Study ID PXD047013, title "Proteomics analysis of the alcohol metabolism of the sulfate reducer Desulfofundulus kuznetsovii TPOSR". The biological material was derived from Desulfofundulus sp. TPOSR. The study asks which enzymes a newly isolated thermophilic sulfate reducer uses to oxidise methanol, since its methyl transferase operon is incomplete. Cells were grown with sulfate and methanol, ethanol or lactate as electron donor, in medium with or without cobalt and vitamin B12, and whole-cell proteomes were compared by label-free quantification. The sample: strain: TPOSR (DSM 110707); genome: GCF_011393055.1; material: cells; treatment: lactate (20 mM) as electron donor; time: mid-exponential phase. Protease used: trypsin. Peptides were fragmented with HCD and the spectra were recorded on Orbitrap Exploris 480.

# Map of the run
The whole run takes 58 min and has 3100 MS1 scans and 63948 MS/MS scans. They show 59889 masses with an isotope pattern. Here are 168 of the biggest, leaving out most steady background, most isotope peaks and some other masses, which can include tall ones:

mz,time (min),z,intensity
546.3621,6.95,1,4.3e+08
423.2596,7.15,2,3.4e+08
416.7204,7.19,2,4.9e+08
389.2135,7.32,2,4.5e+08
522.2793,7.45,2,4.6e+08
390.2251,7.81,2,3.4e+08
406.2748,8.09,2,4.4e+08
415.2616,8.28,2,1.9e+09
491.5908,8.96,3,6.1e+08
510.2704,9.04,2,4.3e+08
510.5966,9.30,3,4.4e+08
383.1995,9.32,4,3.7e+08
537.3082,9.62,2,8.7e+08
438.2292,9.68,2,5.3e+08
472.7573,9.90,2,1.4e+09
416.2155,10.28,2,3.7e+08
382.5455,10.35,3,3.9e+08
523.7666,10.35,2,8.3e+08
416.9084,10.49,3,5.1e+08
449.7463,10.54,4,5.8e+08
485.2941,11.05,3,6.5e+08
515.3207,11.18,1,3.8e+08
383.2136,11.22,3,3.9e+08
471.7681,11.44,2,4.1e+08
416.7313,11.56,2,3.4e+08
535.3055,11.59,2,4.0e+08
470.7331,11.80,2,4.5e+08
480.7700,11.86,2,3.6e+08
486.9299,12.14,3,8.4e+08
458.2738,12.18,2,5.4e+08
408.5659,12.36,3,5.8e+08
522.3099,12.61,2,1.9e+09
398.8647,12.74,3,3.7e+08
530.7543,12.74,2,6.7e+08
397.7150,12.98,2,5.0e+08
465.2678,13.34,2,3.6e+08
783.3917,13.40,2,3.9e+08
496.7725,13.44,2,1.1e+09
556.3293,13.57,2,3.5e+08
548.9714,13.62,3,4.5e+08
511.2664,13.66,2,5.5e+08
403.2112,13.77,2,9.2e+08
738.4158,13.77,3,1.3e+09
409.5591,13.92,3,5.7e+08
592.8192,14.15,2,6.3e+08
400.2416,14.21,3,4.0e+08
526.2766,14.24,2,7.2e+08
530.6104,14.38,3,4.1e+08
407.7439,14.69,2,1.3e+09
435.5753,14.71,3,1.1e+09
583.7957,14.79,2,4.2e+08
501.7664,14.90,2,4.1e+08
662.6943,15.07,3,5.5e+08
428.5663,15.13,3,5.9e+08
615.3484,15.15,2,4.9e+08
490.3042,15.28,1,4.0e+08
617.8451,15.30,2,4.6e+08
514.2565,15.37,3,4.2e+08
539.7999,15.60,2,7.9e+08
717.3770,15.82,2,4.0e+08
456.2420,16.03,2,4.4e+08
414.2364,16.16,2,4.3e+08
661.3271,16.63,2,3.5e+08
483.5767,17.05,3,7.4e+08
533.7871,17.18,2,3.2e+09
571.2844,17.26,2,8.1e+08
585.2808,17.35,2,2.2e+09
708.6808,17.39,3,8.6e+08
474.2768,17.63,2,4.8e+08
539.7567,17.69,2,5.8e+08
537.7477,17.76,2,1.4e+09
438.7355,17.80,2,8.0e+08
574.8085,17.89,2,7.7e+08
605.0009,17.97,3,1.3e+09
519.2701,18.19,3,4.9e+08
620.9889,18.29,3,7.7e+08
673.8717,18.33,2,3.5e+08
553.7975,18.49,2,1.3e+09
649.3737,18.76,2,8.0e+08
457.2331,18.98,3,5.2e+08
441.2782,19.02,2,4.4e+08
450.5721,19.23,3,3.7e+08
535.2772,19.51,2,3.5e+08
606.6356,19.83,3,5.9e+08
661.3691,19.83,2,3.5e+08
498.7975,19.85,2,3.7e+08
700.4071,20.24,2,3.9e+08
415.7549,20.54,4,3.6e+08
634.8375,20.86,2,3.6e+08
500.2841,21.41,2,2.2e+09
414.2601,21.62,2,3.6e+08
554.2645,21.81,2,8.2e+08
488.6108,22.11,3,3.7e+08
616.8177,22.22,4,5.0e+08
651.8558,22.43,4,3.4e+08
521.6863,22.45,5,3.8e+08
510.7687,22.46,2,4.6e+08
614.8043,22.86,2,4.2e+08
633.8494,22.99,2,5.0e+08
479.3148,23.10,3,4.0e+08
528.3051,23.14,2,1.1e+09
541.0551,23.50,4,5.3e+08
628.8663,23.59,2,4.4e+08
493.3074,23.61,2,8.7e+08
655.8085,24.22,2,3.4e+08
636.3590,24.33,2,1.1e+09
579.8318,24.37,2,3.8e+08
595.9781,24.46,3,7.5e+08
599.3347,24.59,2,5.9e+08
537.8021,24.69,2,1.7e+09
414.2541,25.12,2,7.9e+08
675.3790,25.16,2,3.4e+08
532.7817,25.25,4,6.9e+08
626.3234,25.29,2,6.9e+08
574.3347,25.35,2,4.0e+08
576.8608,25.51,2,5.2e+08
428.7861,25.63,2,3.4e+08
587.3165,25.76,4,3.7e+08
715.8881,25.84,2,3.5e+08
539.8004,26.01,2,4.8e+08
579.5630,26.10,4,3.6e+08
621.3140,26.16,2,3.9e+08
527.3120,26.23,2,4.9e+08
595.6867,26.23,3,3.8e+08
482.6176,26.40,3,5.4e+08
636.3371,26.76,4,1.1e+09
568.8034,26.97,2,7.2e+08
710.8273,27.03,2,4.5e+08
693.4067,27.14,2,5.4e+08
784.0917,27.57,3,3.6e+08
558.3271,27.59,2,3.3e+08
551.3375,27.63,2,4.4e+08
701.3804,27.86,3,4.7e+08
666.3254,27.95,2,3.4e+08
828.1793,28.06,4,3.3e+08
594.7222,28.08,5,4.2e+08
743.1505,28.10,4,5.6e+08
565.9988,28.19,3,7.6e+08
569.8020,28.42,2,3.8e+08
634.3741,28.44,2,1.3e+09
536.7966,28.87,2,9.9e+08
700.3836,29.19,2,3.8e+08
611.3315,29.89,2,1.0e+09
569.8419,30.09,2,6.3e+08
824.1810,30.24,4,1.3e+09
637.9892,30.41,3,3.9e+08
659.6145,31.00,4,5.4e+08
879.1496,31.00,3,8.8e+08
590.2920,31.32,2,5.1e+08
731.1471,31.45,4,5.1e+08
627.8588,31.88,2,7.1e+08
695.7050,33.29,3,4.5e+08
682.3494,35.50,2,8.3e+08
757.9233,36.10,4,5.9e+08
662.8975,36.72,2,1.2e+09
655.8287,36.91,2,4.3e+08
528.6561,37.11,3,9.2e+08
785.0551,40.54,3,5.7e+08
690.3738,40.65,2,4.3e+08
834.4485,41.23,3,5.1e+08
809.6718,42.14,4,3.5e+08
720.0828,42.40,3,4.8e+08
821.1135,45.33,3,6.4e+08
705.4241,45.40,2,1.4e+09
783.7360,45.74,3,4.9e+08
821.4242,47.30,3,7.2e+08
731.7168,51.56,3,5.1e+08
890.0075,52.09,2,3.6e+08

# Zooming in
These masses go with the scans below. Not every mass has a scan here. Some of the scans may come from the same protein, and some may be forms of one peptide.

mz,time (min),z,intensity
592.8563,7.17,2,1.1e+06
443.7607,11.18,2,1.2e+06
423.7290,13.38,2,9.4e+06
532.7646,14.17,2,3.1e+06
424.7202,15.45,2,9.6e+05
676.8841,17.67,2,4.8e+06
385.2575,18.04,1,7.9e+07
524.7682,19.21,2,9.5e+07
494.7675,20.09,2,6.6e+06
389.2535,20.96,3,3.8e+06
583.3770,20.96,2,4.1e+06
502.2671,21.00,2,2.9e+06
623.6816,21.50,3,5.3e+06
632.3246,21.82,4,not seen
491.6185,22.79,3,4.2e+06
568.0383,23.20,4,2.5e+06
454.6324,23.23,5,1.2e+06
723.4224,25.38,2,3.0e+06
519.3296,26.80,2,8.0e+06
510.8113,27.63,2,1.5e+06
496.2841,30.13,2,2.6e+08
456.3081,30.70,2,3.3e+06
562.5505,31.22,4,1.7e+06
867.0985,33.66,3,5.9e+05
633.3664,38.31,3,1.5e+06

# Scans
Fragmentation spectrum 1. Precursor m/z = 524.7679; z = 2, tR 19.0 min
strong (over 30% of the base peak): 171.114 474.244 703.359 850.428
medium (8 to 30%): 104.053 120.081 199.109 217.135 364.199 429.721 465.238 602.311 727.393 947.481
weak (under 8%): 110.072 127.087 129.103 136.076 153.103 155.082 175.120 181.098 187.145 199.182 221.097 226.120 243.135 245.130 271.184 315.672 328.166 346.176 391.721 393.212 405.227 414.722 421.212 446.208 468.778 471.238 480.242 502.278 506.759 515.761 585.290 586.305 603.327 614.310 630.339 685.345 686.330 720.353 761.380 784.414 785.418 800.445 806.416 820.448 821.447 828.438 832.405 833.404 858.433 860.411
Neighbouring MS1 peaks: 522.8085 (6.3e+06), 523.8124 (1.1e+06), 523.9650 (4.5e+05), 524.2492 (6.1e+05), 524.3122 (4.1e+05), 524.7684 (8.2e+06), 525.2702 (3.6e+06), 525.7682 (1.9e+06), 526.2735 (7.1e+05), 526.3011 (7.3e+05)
Sequence: TPFTRPQMA (confidence 0.99)
Ion assignments: [(104.05, "Imm-M"), (120.08, "Imm-F"), (171.11, "a2"), (181.10, "b2-H2O"), (199.11, "b2"), (217.14, "internal PF-CO"), (221.10, "y2"), (226.12, "internal PQ"), (245.13, "internal PF"), (328.17, "b3-H2O"), (346.18, "b3"), (405.23, "internal FTR"), (414.72, "b7²⁺"), (446.21, "y4"), (465.24, "y8-H2O²⁺"), (471.24, "b8-H2O²⁺"), (474.24, "y8²⁺"), (480.24, "b8²⁺"), (502.28, "internal PFTR"), (515.76, "prec-H2O²⁺"), (586.31, "b5-NH3"), (602.31, "y5"), (603.33, "b5"), (685.35, "y6-H2O"), (686.33, "y6-NH3"), (703.36, "y6"), (727.39, "internal PFTRPQ"), (800.45, "a7"), (828.44, "b7"), (833.40, "y7-NH3"), (850.43, "y7"), (947.48, "y8")]

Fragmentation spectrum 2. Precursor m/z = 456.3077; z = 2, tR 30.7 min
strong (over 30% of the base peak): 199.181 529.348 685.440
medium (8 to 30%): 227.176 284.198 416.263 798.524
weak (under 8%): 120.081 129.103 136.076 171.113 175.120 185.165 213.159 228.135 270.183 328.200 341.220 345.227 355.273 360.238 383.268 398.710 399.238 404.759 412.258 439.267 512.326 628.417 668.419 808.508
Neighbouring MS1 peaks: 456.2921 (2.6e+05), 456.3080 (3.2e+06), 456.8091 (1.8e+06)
Sequence: LLGVLAAVR (confidence 0.99)
Ion assignments: [(171.11, "internal LG"), (175.12, "y1"), (185.17, "internal VL-CO"), (199.18, "a2"), (213.16, "internal VL"), (227.18, "b2"), (270.18, "internal LGV"), (284.20, "b3"), (328.20, "y3-NH3"), (341.22, "internal GVLA"), (345.23, "y3"), (355.27, "a4"), (383.27, "b4"), (399.24, "y4-NH3"), (416.26, "y4"), (512.33, "y5-NH3"), (529.35, "y5"), (628.42, "y6"), (668.42, "y7-NH3"), (685.44, "y7"), (798.52, "y8")]

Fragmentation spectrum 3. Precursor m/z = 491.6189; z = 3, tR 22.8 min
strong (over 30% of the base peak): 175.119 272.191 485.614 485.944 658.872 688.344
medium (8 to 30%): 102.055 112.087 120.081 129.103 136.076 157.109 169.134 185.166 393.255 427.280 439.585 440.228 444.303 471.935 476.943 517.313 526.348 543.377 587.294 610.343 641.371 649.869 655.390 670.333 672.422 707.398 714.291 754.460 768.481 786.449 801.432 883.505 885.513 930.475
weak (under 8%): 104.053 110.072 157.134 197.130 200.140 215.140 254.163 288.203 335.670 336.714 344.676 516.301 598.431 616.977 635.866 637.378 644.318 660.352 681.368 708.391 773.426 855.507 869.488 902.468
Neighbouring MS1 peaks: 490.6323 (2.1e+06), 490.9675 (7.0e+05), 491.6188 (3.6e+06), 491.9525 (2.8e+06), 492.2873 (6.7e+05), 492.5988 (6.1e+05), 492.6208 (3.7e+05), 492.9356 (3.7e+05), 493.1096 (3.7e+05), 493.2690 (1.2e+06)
Sequence: RPGEFTLEVIRR (confidence 0.99)
Ion assignments: [(102.06, "Imm-E"), (112.09, "Imm-R-NH3"), (120.08, "Imm-F"), (157.11, "y1-H2O"), (175.12, "y1"), (197.13, "internal TL-H2O"), (215.14, "internal TL"), (254.16, "b2"), (272.19, "y4²⁺"), (335.67, "b6-H2O²⁺"), (336.71, "y5²⁺"), (344.68, "b6²⁺"), (393.26, "y6²⁺"), (427.28, "y3-NH3"), (439.59, "y11³⁺"), (440.23, "b4"), (444.30, "y3"), (485.61, "prec-H2O³⁺"), (485.94, "prec-NH3³⁺"), (517.31, "y8²⁺"), (526.35, "y4-NH3"), (543.38, "y4"), (587.29, "b5"), (610.34, "y10²⁺"), (649.87, "b11²⁺"), (655.39, "y5-NH3"), (658.87, "y11²⁺"), (660.35, "a6"), (670.33, "b6-H2O"), (672.42, "y5"), (688.34, "b6"), (768.48, "y6-NH3"), (801.43, "b7"), (930.48, "b8")]

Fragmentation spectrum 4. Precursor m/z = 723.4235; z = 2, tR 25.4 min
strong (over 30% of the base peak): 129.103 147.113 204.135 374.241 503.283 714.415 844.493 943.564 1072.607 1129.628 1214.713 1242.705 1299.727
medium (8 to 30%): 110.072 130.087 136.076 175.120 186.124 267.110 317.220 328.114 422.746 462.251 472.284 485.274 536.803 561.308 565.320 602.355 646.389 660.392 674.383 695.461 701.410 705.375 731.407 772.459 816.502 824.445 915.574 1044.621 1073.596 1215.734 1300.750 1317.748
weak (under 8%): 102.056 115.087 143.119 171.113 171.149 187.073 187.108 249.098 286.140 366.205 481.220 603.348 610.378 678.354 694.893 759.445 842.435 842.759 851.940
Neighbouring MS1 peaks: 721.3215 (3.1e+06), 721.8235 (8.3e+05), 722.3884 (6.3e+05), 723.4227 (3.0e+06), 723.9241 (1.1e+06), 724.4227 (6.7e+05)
Sequence: LIFIDEIDILGGK (confidence 0.80); or LIFIDEIDIGLGK (confidence 0.15)
Ion assignments (top candidate): [(102.06, "Imm-E"), (129.10, "y1-H2O"), (130.09, "y1-NH3"), (143.12, "internal LG-CO"), (147.11, "y1"), (171.11, "internal LG"), (186.12, "y2-H2O"), (187.11, "y2-NH3"), (204.14, "y2"), (374.24, "b3"), (422.75, "y8²⁺"), (536.80, "y10²⁺"), (602.36, "b5"), (714.42, "prec-H2O²⁺"), (731.41, "b6"), (844.49, "b7"), (1072.61, "b9"), (1214.71, "a11"), (1242.71, "b11"), (1299.73, "b12")]

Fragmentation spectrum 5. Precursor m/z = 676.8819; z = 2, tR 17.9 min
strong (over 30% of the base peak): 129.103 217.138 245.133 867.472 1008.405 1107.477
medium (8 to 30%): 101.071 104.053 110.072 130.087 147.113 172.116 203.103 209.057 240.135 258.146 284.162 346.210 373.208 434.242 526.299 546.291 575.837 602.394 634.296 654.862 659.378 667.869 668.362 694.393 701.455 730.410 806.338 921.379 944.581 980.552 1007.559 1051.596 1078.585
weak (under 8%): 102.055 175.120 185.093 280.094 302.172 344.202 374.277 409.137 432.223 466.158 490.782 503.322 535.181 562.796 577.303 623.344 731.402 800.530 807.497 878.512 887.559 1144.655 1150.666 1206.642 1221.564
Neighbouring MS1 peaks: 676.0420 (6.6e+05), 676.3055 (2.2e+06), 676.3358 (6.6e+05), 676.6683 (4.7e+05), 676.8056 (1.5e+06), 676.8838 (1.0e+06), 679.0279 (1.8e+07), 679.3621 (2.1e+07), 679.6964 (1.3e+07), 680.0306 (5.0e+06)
Sequence: TTVALHAIAEAQK (confidence 0.75)
Ion assignments: [(101.07, "Imm-Q"), (102.06, "Imm-E"), (110.07, "Imm-H"), (129.10, "y1-H2O"), (130.09, "y1-NH3"), (147.11, "y1"), (185.09, "b2-H2O"), (203.10, "b2"), (258.15, "y2-NH3"), (284.16, "b3-H2O"), (302.17, "b3"), (346.21, "y3"), (373.21, "b4"), (434.24, "y8²⁺"), (490.78, "y9²⁺"), (526.30, "y10²⁺"), (546.29, "y5"), (575.84, "y11²⁺"), (623.34, "b6"), (659.38, "y6"), (667.87, "prec-H2O²⁺"), (668.36, "prec-NH3²⁺"), (694.39, "b7"), (730.41, "y7"), (867.47, "y8"), (878.51, "b9"), (980.55, "y9"), (1007.56, "b10"), (1051.60, "y10"), (1078.59, "b11"), (1150.67, "y11"), (1206.64, "b12")]

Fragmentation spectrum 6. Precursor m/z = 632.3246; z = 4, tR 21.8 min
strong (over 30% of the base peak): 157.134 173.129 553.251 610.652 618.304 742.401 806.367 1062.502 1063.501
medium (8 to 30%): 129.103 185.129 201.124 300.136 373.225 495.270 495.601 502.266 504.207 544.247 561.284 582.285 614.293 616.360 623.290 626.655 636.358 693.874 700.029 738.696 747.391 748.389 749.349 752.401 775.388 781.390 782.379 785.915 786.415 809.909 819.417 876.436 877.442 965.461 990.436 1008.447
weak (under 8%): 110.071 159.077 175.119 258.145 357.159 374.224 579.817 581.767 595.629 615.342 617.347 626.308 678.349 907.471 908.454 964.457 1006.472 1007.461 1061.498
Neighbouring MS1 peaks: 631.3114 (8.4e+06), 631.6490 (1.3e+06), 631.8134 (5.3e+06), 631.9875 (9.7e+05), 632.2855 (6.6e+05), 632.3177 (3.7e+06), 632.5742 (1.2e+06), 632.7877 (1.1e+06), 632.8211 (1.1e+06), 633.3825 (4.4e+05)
Sequence: AIEDHFDKSPDLEEQLRAREK (confidence 0.99)
Ion assignments: [(110.07, "Imm-H"), (129.10, "y1-H2O"), (157.13, "a2"), (185.13, "b2"), (258.15, "y2-H2O"), (495.27, "y12³⁺"), (495.60, "y12³⁺+i"), (579.82, "y9²⁺"), (623.29, "b16³⁺"), (636.36, "y10²⁺"), (693.87, "y11²⁺"), (700.03, "y17³⁺"), (742.40, "y12²⁺"), (749.35, "b13²⁺"), (781.39, "y19³⁺"), (785.92, "y13²⁺"), (786.42, "y13²⁺+i"), (907.47, "y15²⁺")]

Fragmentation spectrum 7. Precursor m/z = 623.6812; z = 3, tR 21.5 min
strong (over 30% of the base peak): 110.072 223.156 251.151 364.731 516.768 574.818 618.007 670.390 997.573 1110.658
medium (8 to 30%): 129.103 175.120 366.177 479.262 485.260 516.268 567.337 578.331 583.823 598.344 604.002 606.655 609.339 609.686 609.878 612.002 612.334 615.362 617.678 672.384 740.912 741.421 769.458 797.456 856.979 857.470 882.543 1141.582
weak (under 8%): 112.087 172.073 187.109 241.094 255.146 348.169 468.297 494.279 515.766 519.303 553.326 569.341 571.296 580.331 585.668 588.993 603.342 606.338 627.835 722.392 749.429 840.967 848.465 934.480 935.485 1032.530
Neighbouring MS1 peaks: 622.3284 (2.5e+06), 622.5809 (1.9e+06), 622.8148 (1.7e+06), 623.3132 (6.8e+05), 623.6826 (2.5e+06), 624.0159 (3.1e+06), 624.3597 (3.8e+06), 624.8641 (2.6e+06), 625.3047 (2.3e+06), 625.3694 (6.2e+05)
Sequence: NGTVHRVTFELLNRGR (confidence 0.90)
Ion assignments: [(110.07, "Imm-H"), (112.09, "Imm-R-NH3"), (172.07, "b2"), (175.12, "y1"), (364.73, "y6²⁺"), (485.26, "y4-NH3"), (494.28, "y8-NH3²⁺"), (571.30, "b10²⁺"), (585.67, "y15³⁺"), (598.34, "y5-NH3"), (617.68, "prec-H2O³⁺"), (618.01, "prec-NH3³⁺"), (627.84, "b11²⁺"), (672.38, "y11-NH3²⁺"), (740.91, "y12-NH3²⁺"), (741.42, "y12-NH3²⁺+i"), (749.43, "y12²⁺"), (840.97, "y14-NH3²⁺"), (1141.58, "b10")]
Another precursor seems to contribute: HLDLVTTPVPR/2 at m/z 624.36, with b2 251.15, b3 366.18, y4 468.30, b4 479.26, y5 569.34, b5 578.33, y6 670.39, y7 769.46, y8 882.54, y9 997.57, y10 1110.66

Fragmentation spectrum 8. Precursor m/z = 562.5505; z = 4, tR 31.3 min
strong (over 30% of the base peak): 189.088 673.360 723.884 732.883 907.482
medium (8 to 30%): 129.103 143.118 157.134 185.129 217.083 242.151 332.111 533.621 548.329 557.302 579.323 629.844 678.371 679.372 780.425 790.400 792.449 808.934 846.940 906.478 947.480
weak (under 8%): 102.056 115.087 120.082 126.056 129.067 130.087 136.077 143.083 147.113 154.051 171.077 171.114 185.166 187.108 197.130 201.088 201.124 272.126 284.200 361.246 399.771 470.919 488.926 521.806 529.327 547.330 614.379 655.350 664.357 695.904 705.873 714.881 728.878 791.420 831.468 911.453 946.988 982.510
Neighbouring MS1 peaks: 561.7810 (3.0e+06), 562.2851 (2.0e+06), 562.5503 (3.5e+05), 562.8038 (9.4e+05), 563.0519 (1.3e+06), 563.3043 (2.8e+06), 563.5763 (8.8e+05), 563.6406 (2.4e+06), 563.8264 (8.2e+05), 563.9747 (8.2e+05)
Sequence: AIVAAELDPTFRDELAEKMK (confidence 0.90)
Ion assignments: [(102.06, "Imm-E"), (120.08, "Imm-F"), (129.10, "y1-H2O"), (130.09, "y1-NH3"), (147.11, "y1"), (157.13, "a2"), (185.13, "b2"), (242.15, "internal VAA"), (272.13, "internal AAE"), (284.20, "b3"), (488.93, "y12³⁺"), (723.88, "y12-H2O²⁺"), (732.88, "y12²⁺"), (790.40, "y13²⁺"), (846.94, "y14²⁺"), (911.45, "y15²⁺"), (946.99, "y16²⁺"), (982.51, "y17²⁺")]

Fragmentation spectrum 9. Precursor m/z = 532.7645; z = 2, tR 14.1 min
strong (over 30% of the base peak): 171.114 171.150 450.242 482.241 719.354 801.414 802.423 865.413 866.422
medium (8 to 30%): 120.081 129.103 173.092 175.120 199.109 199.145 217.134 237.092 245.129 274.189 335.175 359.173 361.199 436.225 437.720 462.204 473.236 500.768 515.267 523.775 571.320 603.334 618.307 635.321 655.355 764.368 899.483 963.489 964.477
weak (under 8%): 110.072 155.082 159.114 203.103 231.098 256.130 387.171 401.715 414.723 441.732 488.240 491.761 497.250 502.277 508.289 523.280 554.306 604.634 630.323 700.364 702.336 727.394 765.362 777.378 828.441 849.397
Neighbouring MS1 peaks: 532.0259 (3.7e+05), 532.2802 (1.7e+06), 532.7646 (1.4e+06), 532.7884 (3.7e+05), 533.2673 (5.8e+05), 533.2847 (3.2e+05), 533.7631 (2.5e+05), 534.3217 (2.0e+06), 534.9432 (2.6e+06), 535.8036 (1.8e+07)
Compared with scan 1, the neutral mass is about 15.99 Da heavier. Recurring here: scan 1's b2, b5, b7 and b7²⁺. Shifted by that mass, divided by the ion's charge: that scan's b8²⁺ to 488.24, y2 to 237.09, y4 to 462.20, y5 to 618.31, y6 to 719.35.
Sequence: TPFTRPQM[+15.9949]A (confidence 0.99)
Ion assignments: [(120.08, "Imm-F"), (171.11, "a2"), (173.09, "y2-CH4SO"), (199.11, "b2"), (217.13, "internal PF-CO"), (237.09, "y2"), (245.13, "internal PF"), (414.72, "b7²⁺"), (450.24, "y8-CH4SO²⁺"), (462.20, "y4"), (473.24, "y8-H2O²⁺"), (482.24, "y8²⁺"), (488.24, "b8²⁺"), (500.77, "prec-CH4SO²⁺"), (502.28, "internal PFTR"), (554.31, "y5-CH4SO"), (603.33, "b5"), (618.31, "y5"), (655.36, "y6-CH4SO"), (719.35, "y6"), (727.39, "internal PFTRPQ"), (802.42, "y7-CH4SO"), (828.44, "b7"), (849.40, "y7-NH3"), (866.42, "y7"), (899.48, "y8-CH4SO")]

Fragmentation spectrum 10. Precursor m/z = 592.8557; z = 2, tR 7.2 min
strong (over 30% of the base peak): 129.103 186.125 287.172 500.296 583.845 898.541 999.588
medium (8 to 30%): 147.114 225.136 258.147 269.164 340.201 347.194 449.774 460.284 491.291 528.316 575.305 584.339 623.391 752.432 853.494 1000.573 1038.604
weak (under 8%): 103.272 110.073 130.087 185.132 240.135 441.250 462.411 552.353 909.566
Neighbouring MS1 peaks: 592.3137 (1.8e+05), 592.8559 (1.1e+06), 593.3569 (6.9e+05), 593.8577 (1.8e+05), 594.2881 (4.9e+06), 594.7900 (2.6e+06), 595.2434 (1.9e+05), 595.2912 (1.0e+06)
Sequence: no peptide assigned

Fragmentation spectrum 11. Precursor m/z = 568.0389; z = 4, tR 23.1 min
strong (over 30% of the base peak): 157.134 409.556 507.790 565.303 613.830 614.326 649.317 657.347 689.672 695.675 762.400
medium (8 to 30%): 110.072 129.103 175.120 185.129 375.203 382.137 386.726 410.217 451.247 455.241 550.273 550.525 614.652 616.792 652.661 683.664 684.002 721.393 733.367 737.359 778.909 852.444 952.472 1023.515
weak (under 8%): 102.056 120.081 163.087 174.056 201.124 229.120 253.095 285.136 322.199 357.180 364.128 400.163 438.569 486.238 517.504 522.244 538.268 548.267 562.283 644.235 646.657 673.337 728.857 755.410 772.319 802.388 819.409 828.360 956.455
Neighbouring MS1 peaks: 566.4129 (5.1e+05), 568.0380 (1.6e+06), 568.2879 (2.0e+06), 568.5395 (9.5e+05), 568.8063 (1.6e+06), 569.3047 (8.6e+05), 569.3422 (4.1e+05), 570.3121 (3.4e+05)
Compared with scan 6, the neutral mass is about 257.14 Da lighter. The peaks in common include scan 6's b2. Shifted by that mass, divided by the ion's charge: that scan's y9²⁺ to 451.25 (y7²⁺ here), y10²⁺ to 507.79 (y8²⁺ here), y11²⁺ to 565.30 (y9²⁺ here), y12²⁺ to 613.83 (y10²⁺ here), y12³⁺ to 409.56 (y10³⁺ here).
Sequence: AIEDHFDKSPDLEEQLRAR (confidence 0.99)
Ion assignments: [(102.06, "Imm-E"), (110.07, "Imm-H"), (120.08, "Imm-F"), (157.13, "a2"), (175.12, "y1"), (185.13, "b2"), (201.12, "internal DL-CO"), (229.12, "internal DL"), (253.10, "internal DH"), (285.14, "internal HF"), (364.13, "internal EDH-H2O"), (382.14, "internal EDH"), (386.73, "y6²⁺"), (400.16, "internal DHF"), (409.56, "y10³⁺"), (438.57, "y11³⁺"), (451.25, "y7²⁺"), (507.79, "y8²⁺"), (522.24, "b9²⁺"), (565.30, "y9²⁺"), (613.83, "y10²⁺"), (652.66, "y16³⁺"), (657.35, "y11²⁺"), (695.68, "y17³⁺"), (721.39, "y12²⁺"), (733.37, "y18³⁺"), (778.91, "y13²⁺"), (828.36, "b7"), (852.44, "y14²⁺"), (956.46, "b8")]

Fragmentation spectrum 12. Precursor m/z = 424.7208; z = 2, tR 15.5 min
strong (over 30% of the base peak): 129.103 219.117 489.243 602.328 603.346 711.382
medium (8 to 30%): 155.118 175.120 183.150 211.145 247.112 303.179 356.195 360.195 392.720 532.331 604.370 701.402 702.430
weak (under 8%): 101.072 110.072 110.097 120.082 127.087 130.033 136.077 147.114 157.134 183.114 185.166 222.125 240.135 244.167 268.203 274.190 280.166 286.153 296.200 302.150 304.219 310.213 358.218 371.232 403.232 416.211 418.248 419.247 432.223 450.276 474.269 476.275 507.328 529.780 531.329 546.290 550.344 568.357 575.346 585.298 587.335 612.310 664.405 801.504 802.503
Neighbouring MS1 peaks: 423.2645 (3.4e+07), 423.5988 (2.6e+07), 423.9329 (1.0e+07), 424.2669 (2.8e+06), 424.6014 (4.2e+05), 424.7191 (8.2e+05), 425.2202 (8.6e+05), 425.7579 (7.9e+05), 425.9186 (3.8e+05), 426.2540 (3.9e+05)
Sequence: M[+15.9949]VLGEQR (confidence 0.99)
Ion assignments: [(101.07, "Imm-Q"), (175.12, "y1"), (183.11, "b2-CH4SO"), (219.12, "a2"), (247.11, "b2"), (286.15, "y2-NH3"), (296.20, "b3-CH4SO"), (303.18, "y2"), (360.20, "b3"), (392.72, "prec-CH4SO²⁺"), (416.21, "prec-NH3²⁺"), (432.22, "y3"), (489.24, "y4"), (585.30, "y5-NH3"), (602.33, "y5"), (701.40, "y6")]

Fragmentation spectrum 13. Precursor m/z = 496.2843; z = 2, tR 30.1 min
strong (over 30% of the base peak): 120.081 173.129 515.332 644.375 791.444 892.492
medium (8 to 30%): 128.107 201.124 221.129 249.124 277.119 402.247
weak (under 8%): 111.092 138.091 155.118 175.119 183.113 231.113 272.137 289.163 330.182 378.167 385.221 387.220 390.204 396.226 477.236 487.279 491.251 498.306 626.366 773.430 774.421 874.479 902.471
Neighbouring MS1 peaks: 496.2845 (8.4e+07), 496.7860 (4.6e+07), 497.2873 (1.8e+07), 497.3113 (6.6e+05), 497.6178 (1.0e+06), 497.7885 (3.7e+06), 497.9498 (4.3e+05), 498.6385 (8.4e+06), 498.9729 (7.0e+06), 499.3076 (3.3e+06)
Sequence: VTFELLNR (confidence 0.99)
Ion assignments: [(120.08, "Imm-F"), (173.13, "a2"), (175.12, "y1"), (183.11, "b2-H2O"), (201.12, "b2"), (221.13, "internal TF-CO"), (231.11, "internal TF-H2O"), (249.12, "internal TF"), (272.14, "y2-NH3"), (277.12, "internal FE"), (289.16, "y2"), (330.18, "b3-H2O"), (378.17, "internal TFE"), (385.22, "y3-NH3"), (387.22, "y6-H2O²⁺"), (390.20, "internal FEL"), (396.23, "y6²⁺"), (402.25, "y3"), (477.24, "b4"), (487.28, "prec-H2O²⁺"), (491.25, "internal TFEL"), (498.31, "y4-NH3"), (515.33, "y4"), (626.37, "y5-H2O"), (644.38, "y5"), (773.43, "y6-H2O"), (774.42, "y6-NH3"), (791.44, "y6"), (874.48, "y7-H2O"), (892.49, "y7")]

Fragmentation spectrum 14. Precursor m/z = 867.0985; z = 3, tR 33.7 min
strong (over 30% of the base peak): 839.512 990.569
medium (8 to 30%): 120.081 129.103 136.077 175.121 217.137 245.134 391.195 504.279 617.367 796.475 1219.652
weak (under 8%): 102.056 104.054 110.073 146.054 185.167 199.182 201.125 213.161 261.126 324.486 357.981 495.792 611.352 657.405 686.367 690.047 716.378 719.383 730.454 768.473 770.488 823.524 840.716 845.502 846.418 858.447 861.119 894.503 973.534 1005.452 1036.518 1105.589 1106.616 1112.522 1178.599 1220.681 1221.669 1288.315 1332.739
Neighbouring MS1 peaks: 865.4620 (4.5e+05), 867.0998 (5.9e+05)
Sequence: no reliable match

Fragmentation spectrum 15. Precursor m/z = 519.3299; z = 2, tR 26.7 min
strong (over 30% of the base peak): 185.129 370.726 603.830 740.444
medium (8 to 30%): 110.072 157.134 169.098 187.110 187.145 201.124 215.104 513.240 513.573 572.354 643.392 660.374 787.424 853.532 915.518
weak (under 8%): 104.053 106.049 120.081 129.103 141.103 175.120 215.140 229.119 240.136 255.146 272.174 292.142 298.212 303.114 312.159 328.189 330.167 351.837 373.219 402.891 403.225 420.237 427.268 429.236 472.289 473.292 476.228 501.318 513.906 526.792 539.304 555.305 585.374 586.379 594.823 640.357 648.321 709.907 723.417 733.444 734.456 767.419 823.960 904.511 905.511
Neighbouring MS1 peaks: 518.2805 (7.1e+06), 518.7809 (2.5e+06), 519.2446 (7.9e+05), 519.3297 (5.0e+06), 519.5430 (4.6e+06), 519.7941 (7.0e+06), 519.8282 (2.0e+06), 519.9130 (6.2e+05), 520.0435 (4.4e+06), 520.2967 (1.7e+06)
Sequence: AIIPAAGLGVR (confidence 0.99)
Ion assignments: [(141.10, "internal PA-CO"), (157.13, "a2"), (169.10, "internal PA"), (175.12, "y1"), (185.13, "b2"), (240.14, "internal PAA"), (298.21, "b3"), (370.73, "y8²⁺"), (427.27, "y9²⁺"), (501.32, "y5"), (572.35, "y6"), (643.39, "y7"), (723.42, "y8-NH3"), (740.44, "y8"), (853.53, "y9")]
Another precursor seems to contribute: VDITLDVLPGHKFTGHVAR/4 at m/z 519.54, with b2 215.10, b3 328.19, b4 429.24, y5 539.30, y6 640.36, y7 787.42, y8 915.52

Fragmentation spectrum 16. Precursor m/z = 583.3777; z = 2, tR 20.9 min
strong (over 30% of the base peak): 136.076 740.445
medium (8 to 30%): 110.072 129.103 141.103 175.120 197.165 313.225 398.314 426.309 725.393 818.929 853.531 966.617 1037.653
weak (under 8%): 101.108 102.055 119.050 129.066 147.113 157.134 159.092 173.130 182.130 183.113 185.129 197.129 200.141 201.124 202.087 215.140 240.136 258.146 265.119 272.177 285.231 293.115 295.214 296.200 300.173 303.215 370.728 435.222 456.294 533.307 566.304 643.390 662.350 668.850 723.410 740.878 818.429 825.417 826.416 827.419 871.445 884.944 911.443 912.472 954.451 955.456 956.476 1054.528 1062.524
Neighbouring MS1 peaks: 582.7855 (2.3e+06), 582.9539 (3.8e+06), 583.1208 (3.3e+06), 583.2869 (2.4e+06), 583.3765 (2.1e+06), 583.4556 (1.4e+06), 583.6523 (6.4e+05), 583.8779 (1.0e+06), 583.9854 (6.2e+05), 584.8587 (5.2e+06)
Compared with scan 15, this peptide measures about 128.10 Da heavier. Shared peaks include that scan's y1, y7, y8, y8²⁺ and y9. Shifted by that mass: that scan's b2 to 313.23 (b3 here), b3 to 426.31 (b4 here).
Sequence: KAIIPAAGLGVR (confidence 0.99)
Ion assignments: [(101.11, "a1"), (129.07, "internal AG"), (157.13, "internal AI-CO"), (175.12, "y1"), (182.13, "b2-H2O"), (183.11, "b2-NH3"), (185.13, "internal AI"), (200.14, "b2"), (240.14, "internal PAA"), (285.23, "a3"), (295.21, "b3-H2O"), (296.20, "b3-NH3"), (313.23, "b3"), (370.73, "y8²⁺"), (398.31, "a4"), (426.31, "b4"), (643.39, "y7"), (740.45, "y8"), (853.53, "y9"), (966.62, "y10"), (1037.65, "y11")]

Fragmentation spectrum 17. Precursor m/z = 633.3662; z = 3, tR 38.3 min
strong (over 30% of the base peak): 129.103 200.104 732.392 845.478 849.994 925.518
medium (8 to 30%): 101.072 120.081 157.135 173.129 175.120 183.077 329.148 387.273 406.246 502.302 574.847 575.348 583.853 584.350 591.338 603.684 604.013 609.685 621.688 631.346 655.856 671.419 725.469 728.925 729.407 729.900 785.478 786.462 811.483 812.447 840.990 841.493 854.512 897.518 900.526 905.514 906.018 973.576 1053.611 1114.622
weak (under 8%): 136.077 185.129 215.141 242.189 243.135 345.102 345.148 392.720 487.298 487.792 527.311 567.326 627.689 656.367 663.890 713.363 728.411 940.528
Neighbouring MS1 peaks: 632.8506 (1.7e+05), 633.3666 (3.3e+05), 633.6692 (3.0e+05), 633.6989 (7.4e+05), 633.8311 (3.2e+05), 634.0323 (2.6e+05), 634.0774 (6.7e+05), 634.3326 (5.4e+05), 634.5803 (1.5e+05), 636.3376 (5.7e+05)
Sequence: unassigned

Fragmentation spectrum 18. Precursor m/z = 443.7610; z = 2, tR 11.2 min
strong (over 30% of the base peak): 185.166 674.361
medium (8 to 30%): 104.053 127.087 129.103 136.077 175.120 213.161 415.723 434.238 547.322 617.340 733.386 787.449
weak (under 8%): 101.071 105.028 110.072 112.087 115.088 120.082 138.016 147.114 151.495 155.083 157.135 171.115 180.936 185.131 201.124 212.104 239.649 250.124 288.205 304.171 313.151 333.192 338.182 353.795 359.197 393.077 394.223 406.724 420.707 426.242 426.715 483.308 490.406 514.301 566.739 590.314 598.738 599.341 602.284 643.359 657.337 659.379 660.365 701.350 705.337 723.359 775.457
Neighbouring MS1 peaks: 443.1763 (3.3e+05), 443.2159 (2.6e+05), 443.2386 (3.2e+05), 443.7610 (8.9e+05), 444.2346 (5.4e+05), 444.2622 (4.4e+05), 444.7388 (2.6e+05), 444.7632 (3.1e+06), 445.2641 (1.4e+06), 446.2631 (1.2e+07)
Sequence: VLGAGVGASR (confidence 0.60)
Ion assignments: [(112.09, "Imm-R-NH3"), (171.12, "internal LG"), (175.12, "y1"), (185.17, "a2"), (213.16, "b2"), (333.19, "y3"), (394.22, "y9²⁺"), (617.34, "y7"), (657.34, "y8-NH3"), (674.36, "y8"), (787.45, "y9")]
Another precursor seems to contribute: GPGELTGTR/2 at m/z 444.24, with b2 155.08, b3 212.10, y4 434.24, y5 547.32, y7 733.39

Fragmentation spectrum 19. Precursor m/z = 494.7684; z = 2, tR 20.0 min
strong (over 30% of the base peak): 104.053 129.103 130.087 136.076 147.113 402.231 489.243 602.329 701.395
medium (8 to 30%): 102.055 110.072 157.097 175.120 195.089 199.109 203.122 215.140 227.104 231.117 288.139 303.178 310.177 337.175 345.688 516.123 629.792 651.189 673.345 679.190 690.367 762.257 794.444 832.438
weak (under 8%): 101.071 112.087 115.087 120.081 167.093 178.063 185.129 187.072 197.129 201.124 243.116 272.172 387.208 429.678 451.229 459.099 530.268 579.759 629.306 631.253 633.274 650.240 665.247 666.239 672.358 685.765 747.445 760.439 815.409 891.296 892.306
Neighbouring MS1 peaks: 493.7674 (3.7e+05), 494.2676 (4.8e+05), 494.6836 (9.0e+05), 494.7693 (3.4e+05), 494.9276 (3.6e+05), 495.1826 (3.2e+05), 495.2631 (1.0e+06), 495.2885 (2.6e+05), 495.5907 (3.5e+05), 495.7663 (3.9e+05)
Relative to scan 12, this peptide measures about 140.10 Da heavier. The peaks in common include scan 12's y1, y2, y4, y5 and y6. Moved by the same mass: scan 12's b2 to 387.21 (b4 here).
Sequence: GVMVLGEQR (confidence 0.99)
Ion assignments: [(101.07, "Imm-Q"), (102.06, "Imm-E"), (104.05, "Imm-M"), (112.09, "Imm-R-NH3"), (129.10, "a2"), (157.10, "b2"), (175.12, "y1"), (288.14, "b3"), (303.18, "y2"), (387.21, "b4"), (489.24, "y4"), (602.33, "y5"), (701.40, "y6"), (815.41, "y7-NH3"), (832.44, "y7")]

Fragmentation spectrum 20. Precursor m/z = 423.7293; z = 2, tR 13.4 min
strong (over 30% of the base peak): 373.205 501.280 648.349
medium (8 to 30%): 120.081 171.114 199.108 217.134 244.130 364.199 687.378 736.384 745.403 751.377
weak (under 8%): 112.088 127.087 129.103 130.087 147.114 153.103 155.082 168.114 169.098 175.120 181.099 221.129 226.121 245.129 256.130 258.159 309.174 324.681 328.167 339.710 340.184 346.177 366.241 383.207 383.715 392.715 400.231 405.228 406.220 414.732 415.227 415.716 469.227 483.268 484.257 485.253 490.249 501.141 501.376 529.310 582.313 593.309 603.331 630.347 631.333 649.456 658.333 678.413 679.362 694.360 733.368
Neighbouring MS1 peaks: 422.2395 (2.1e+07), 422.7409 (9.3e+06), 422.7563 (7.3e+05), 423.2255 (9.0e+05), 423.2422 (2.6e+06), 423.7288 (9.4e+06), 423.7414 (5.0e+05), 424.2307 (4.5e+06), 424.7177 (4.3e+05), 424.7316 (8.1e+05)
Against scan 1, the neutral mass is about 202.08 Da lighter. Recurring here: that scan's b2, b3 and b5. Shifted by that mass: scan 1's y4 to 244.13 (y2 here), y5 to 400.23 (y3 here), y6 to 501.28 (y4 here), y7 to 648.35 (y5 here), y8 to 745.40 (y6 here).
Sequence: TPFTRPQ (confidence 0.98)
Ion assignments: [(112.09, "Imm-R-NH3"), (120.08, "Imm-F"), (171.11, "a2"), (181.10, "b2-H2O"), (199.11, "b2"), (217.13, "internal PF-CO"), (226.12, "y2-H2O"), (244.13, "y2"), (245.13, "internal PF"), (258.16, "internal TR"), (324.68, "y5²⁺"), (328.17, "b3-H2O"), (346.18, "b3"), (364.20, "y6-H2O²⁺"), (373.21, "y6²⁺"), (383.21, "y3-NH3"), (400.23, "y3"), (405.23, "internal FTR"), (483.27, "y4-H2O"), (484.26, "y4-NH3"), (501.28, "y4"), (603.33, "b5"), (648.35, "y5"), (745.40, "y6")]

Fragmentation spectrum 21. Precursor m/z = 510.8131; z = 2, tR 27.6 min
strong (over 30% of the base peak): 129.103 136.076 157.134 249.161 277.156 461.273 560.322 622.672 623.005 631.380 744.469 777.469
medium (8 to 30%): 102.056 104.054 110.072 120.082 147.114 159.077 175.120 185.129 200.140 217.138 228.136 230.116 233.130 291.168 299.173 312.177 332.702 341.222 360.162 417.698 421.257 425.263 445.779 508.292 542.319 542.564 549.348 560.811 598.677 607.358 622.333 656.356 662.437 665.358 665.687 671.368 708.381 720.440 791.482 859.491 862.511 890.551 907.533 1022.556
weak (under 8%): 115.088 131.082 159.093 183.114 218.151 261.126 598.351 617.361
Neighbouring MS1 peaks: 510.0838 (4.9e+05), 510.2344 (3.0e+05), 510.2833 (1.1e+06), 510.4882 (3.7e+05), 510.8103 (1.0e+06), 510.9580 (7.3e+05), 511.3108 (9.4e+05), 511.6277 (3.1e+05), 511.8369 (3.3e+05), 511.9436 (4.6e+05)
Sequence: LYIAVGISGK (confidence 0.99)
Ion assignments: [(129.10, "y1-H2O"), (136.08, "Imm-Y"), (147.11, "y1"), (228.14, "internal AVG"), (249.16, "a2"), (277.16, "b2"), (291.17, "y3"), (341.22, "internal IAVG"), (461.27, "b4"), (617.36, "b6"), (631.38, "y7"), (744.47, "y8"), (907.53, "y9")]
Another precursor seems to contribute: SAAALVLGYR/2 at m/z 510.80, with b2 159.08, y1 175.12, b3 230.12, y4 508.29, y5 607.36, y6 720.44, y7 791.48

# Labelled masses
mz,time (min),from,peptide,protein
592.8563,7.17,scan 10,unknown,-
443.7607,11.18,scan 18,VLGAGVGASR (uncertain),"Electron transfer flavoprotein subunit alpha (A0A6N7ITJ9), if the peptide is right"
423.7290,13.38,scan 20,TPFTRPQ,Electron transfer flavoprotein subunit alpha (A0A6N7ITJ9)
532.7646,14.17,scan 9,TPFTRPQM[+15.9949]A,Electron transfer flavoprotein subunit alpha (A0A6N7ITJ9)
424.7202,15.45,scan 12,M[+15.9949]VLGEQR,Electron transfer flavoprotein subunit alpha (A0A6N7ITJ9)
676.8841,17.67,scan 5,TTVALHAIAEAQK (uncertain),-
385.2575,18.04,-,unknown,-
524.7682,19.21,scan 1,TPFTRPQMA,Electron transfer flavoprotein subunit alpha (A0A6N7ITJ9)
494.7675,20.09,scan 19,GVMVLGEQR,Electron transfer flavoprotein subunit alpha (A0A6N7ITJ9)
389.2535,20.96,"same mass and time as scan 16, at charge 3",KAIIPAAGLGVR,UTP--glucose-1-phosphate uridylyltransferase (A0A1M6I1H1)
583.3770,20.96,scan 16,KAIIPAAGLGVR,UTP--glucose-1-phosphate uridylyltransferase (A0A1M6I1H1)
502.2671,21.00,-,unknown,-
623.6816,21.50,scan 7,NGTVHRVTFELLNRGR,Electron transfer flavoprotein subunit alpha (A0A6N7ITJ9)
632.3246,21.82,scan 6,AIEDHFDKSPDLEEQLRAREK,UTP--glucose-1-phosphate uridylyltransferase (A0A1M6I1H1)
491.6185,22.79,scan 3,RPGEFTLEVIRR,L-threonine dehydratase catabolic TdcB (A0A1M6CUN2)
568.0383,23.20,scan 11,AIEDHFDKSPDLEEQLRAR,UTP--glucose-1-phosphate uridylyltransferase (A0A1M6I1H1)
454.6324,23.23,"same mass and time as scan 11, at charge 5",AIEDHFDKSPDLEEQLRAR,UTP--glucose-1-phosphate uridylyltransferase (A0A1M6I1H1)
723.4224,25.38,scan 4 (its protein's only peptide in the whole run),LIFIDEIDILGGK (uncertain),"AAA family ATPase (A0A6N7IS39), if the peptide is right (rests on one peptide)"
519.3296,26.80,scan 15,AIIPAAGLGVR,UTP--glucose-1-phosphate uridylyltransferase (A0A1M6I1H1)
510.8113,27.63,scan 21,LYIAVGISGK,Electron transfer flavoprotein subunit alpha (A0A6N7ITJ9)
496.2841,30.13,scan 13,VTFELLNR,Electron transfer flavoprotein subunit alpha (A0A6N7ITJ9)
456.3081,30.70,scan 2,LLGVLAAVR,L-threonine dehydratase catabolic TdcB (A0A1M6CUN2)
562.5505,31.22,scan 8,AIVAAELDPTFRDELAEKMK,Fe-S oxidoreductase (A0A1M6DM28)
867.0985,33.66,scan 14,unknown,-
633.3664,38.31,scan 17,unknown,-

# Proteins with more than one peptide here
- Scans 1, 7, 9, 12, 13, 19, 20 and 21: 7 peptides of Electron transfer flavoprotein subunit alpha (GFC01_11550, A0A6N7ITJ9, Desulfofundulus thermobenzoicus). These scans cover residues 11-35, 156-164 and 274-283 of its 337 residues. Scan 18 may belong here too.
- Scans 2 and 3: 2 peptides of L-threonine dehydratase catabolic TdcB (SAMN02745219_00760, A0A1M6CUN2, Desulfofundulus thermosubterraneus). These scans cover residues 238-249 and 345-353 of its 404 residues.
- Scans 6, 11, 15 and 16: 4 peptides of UTP--glucose-1-phosphate uridylyltransferase (SAMN02745219_02181, A0A1M6I1H1, Desulfofundulus thermosubterraneus). These scans cover residues 5-16 and 62-82 of its 289 residues.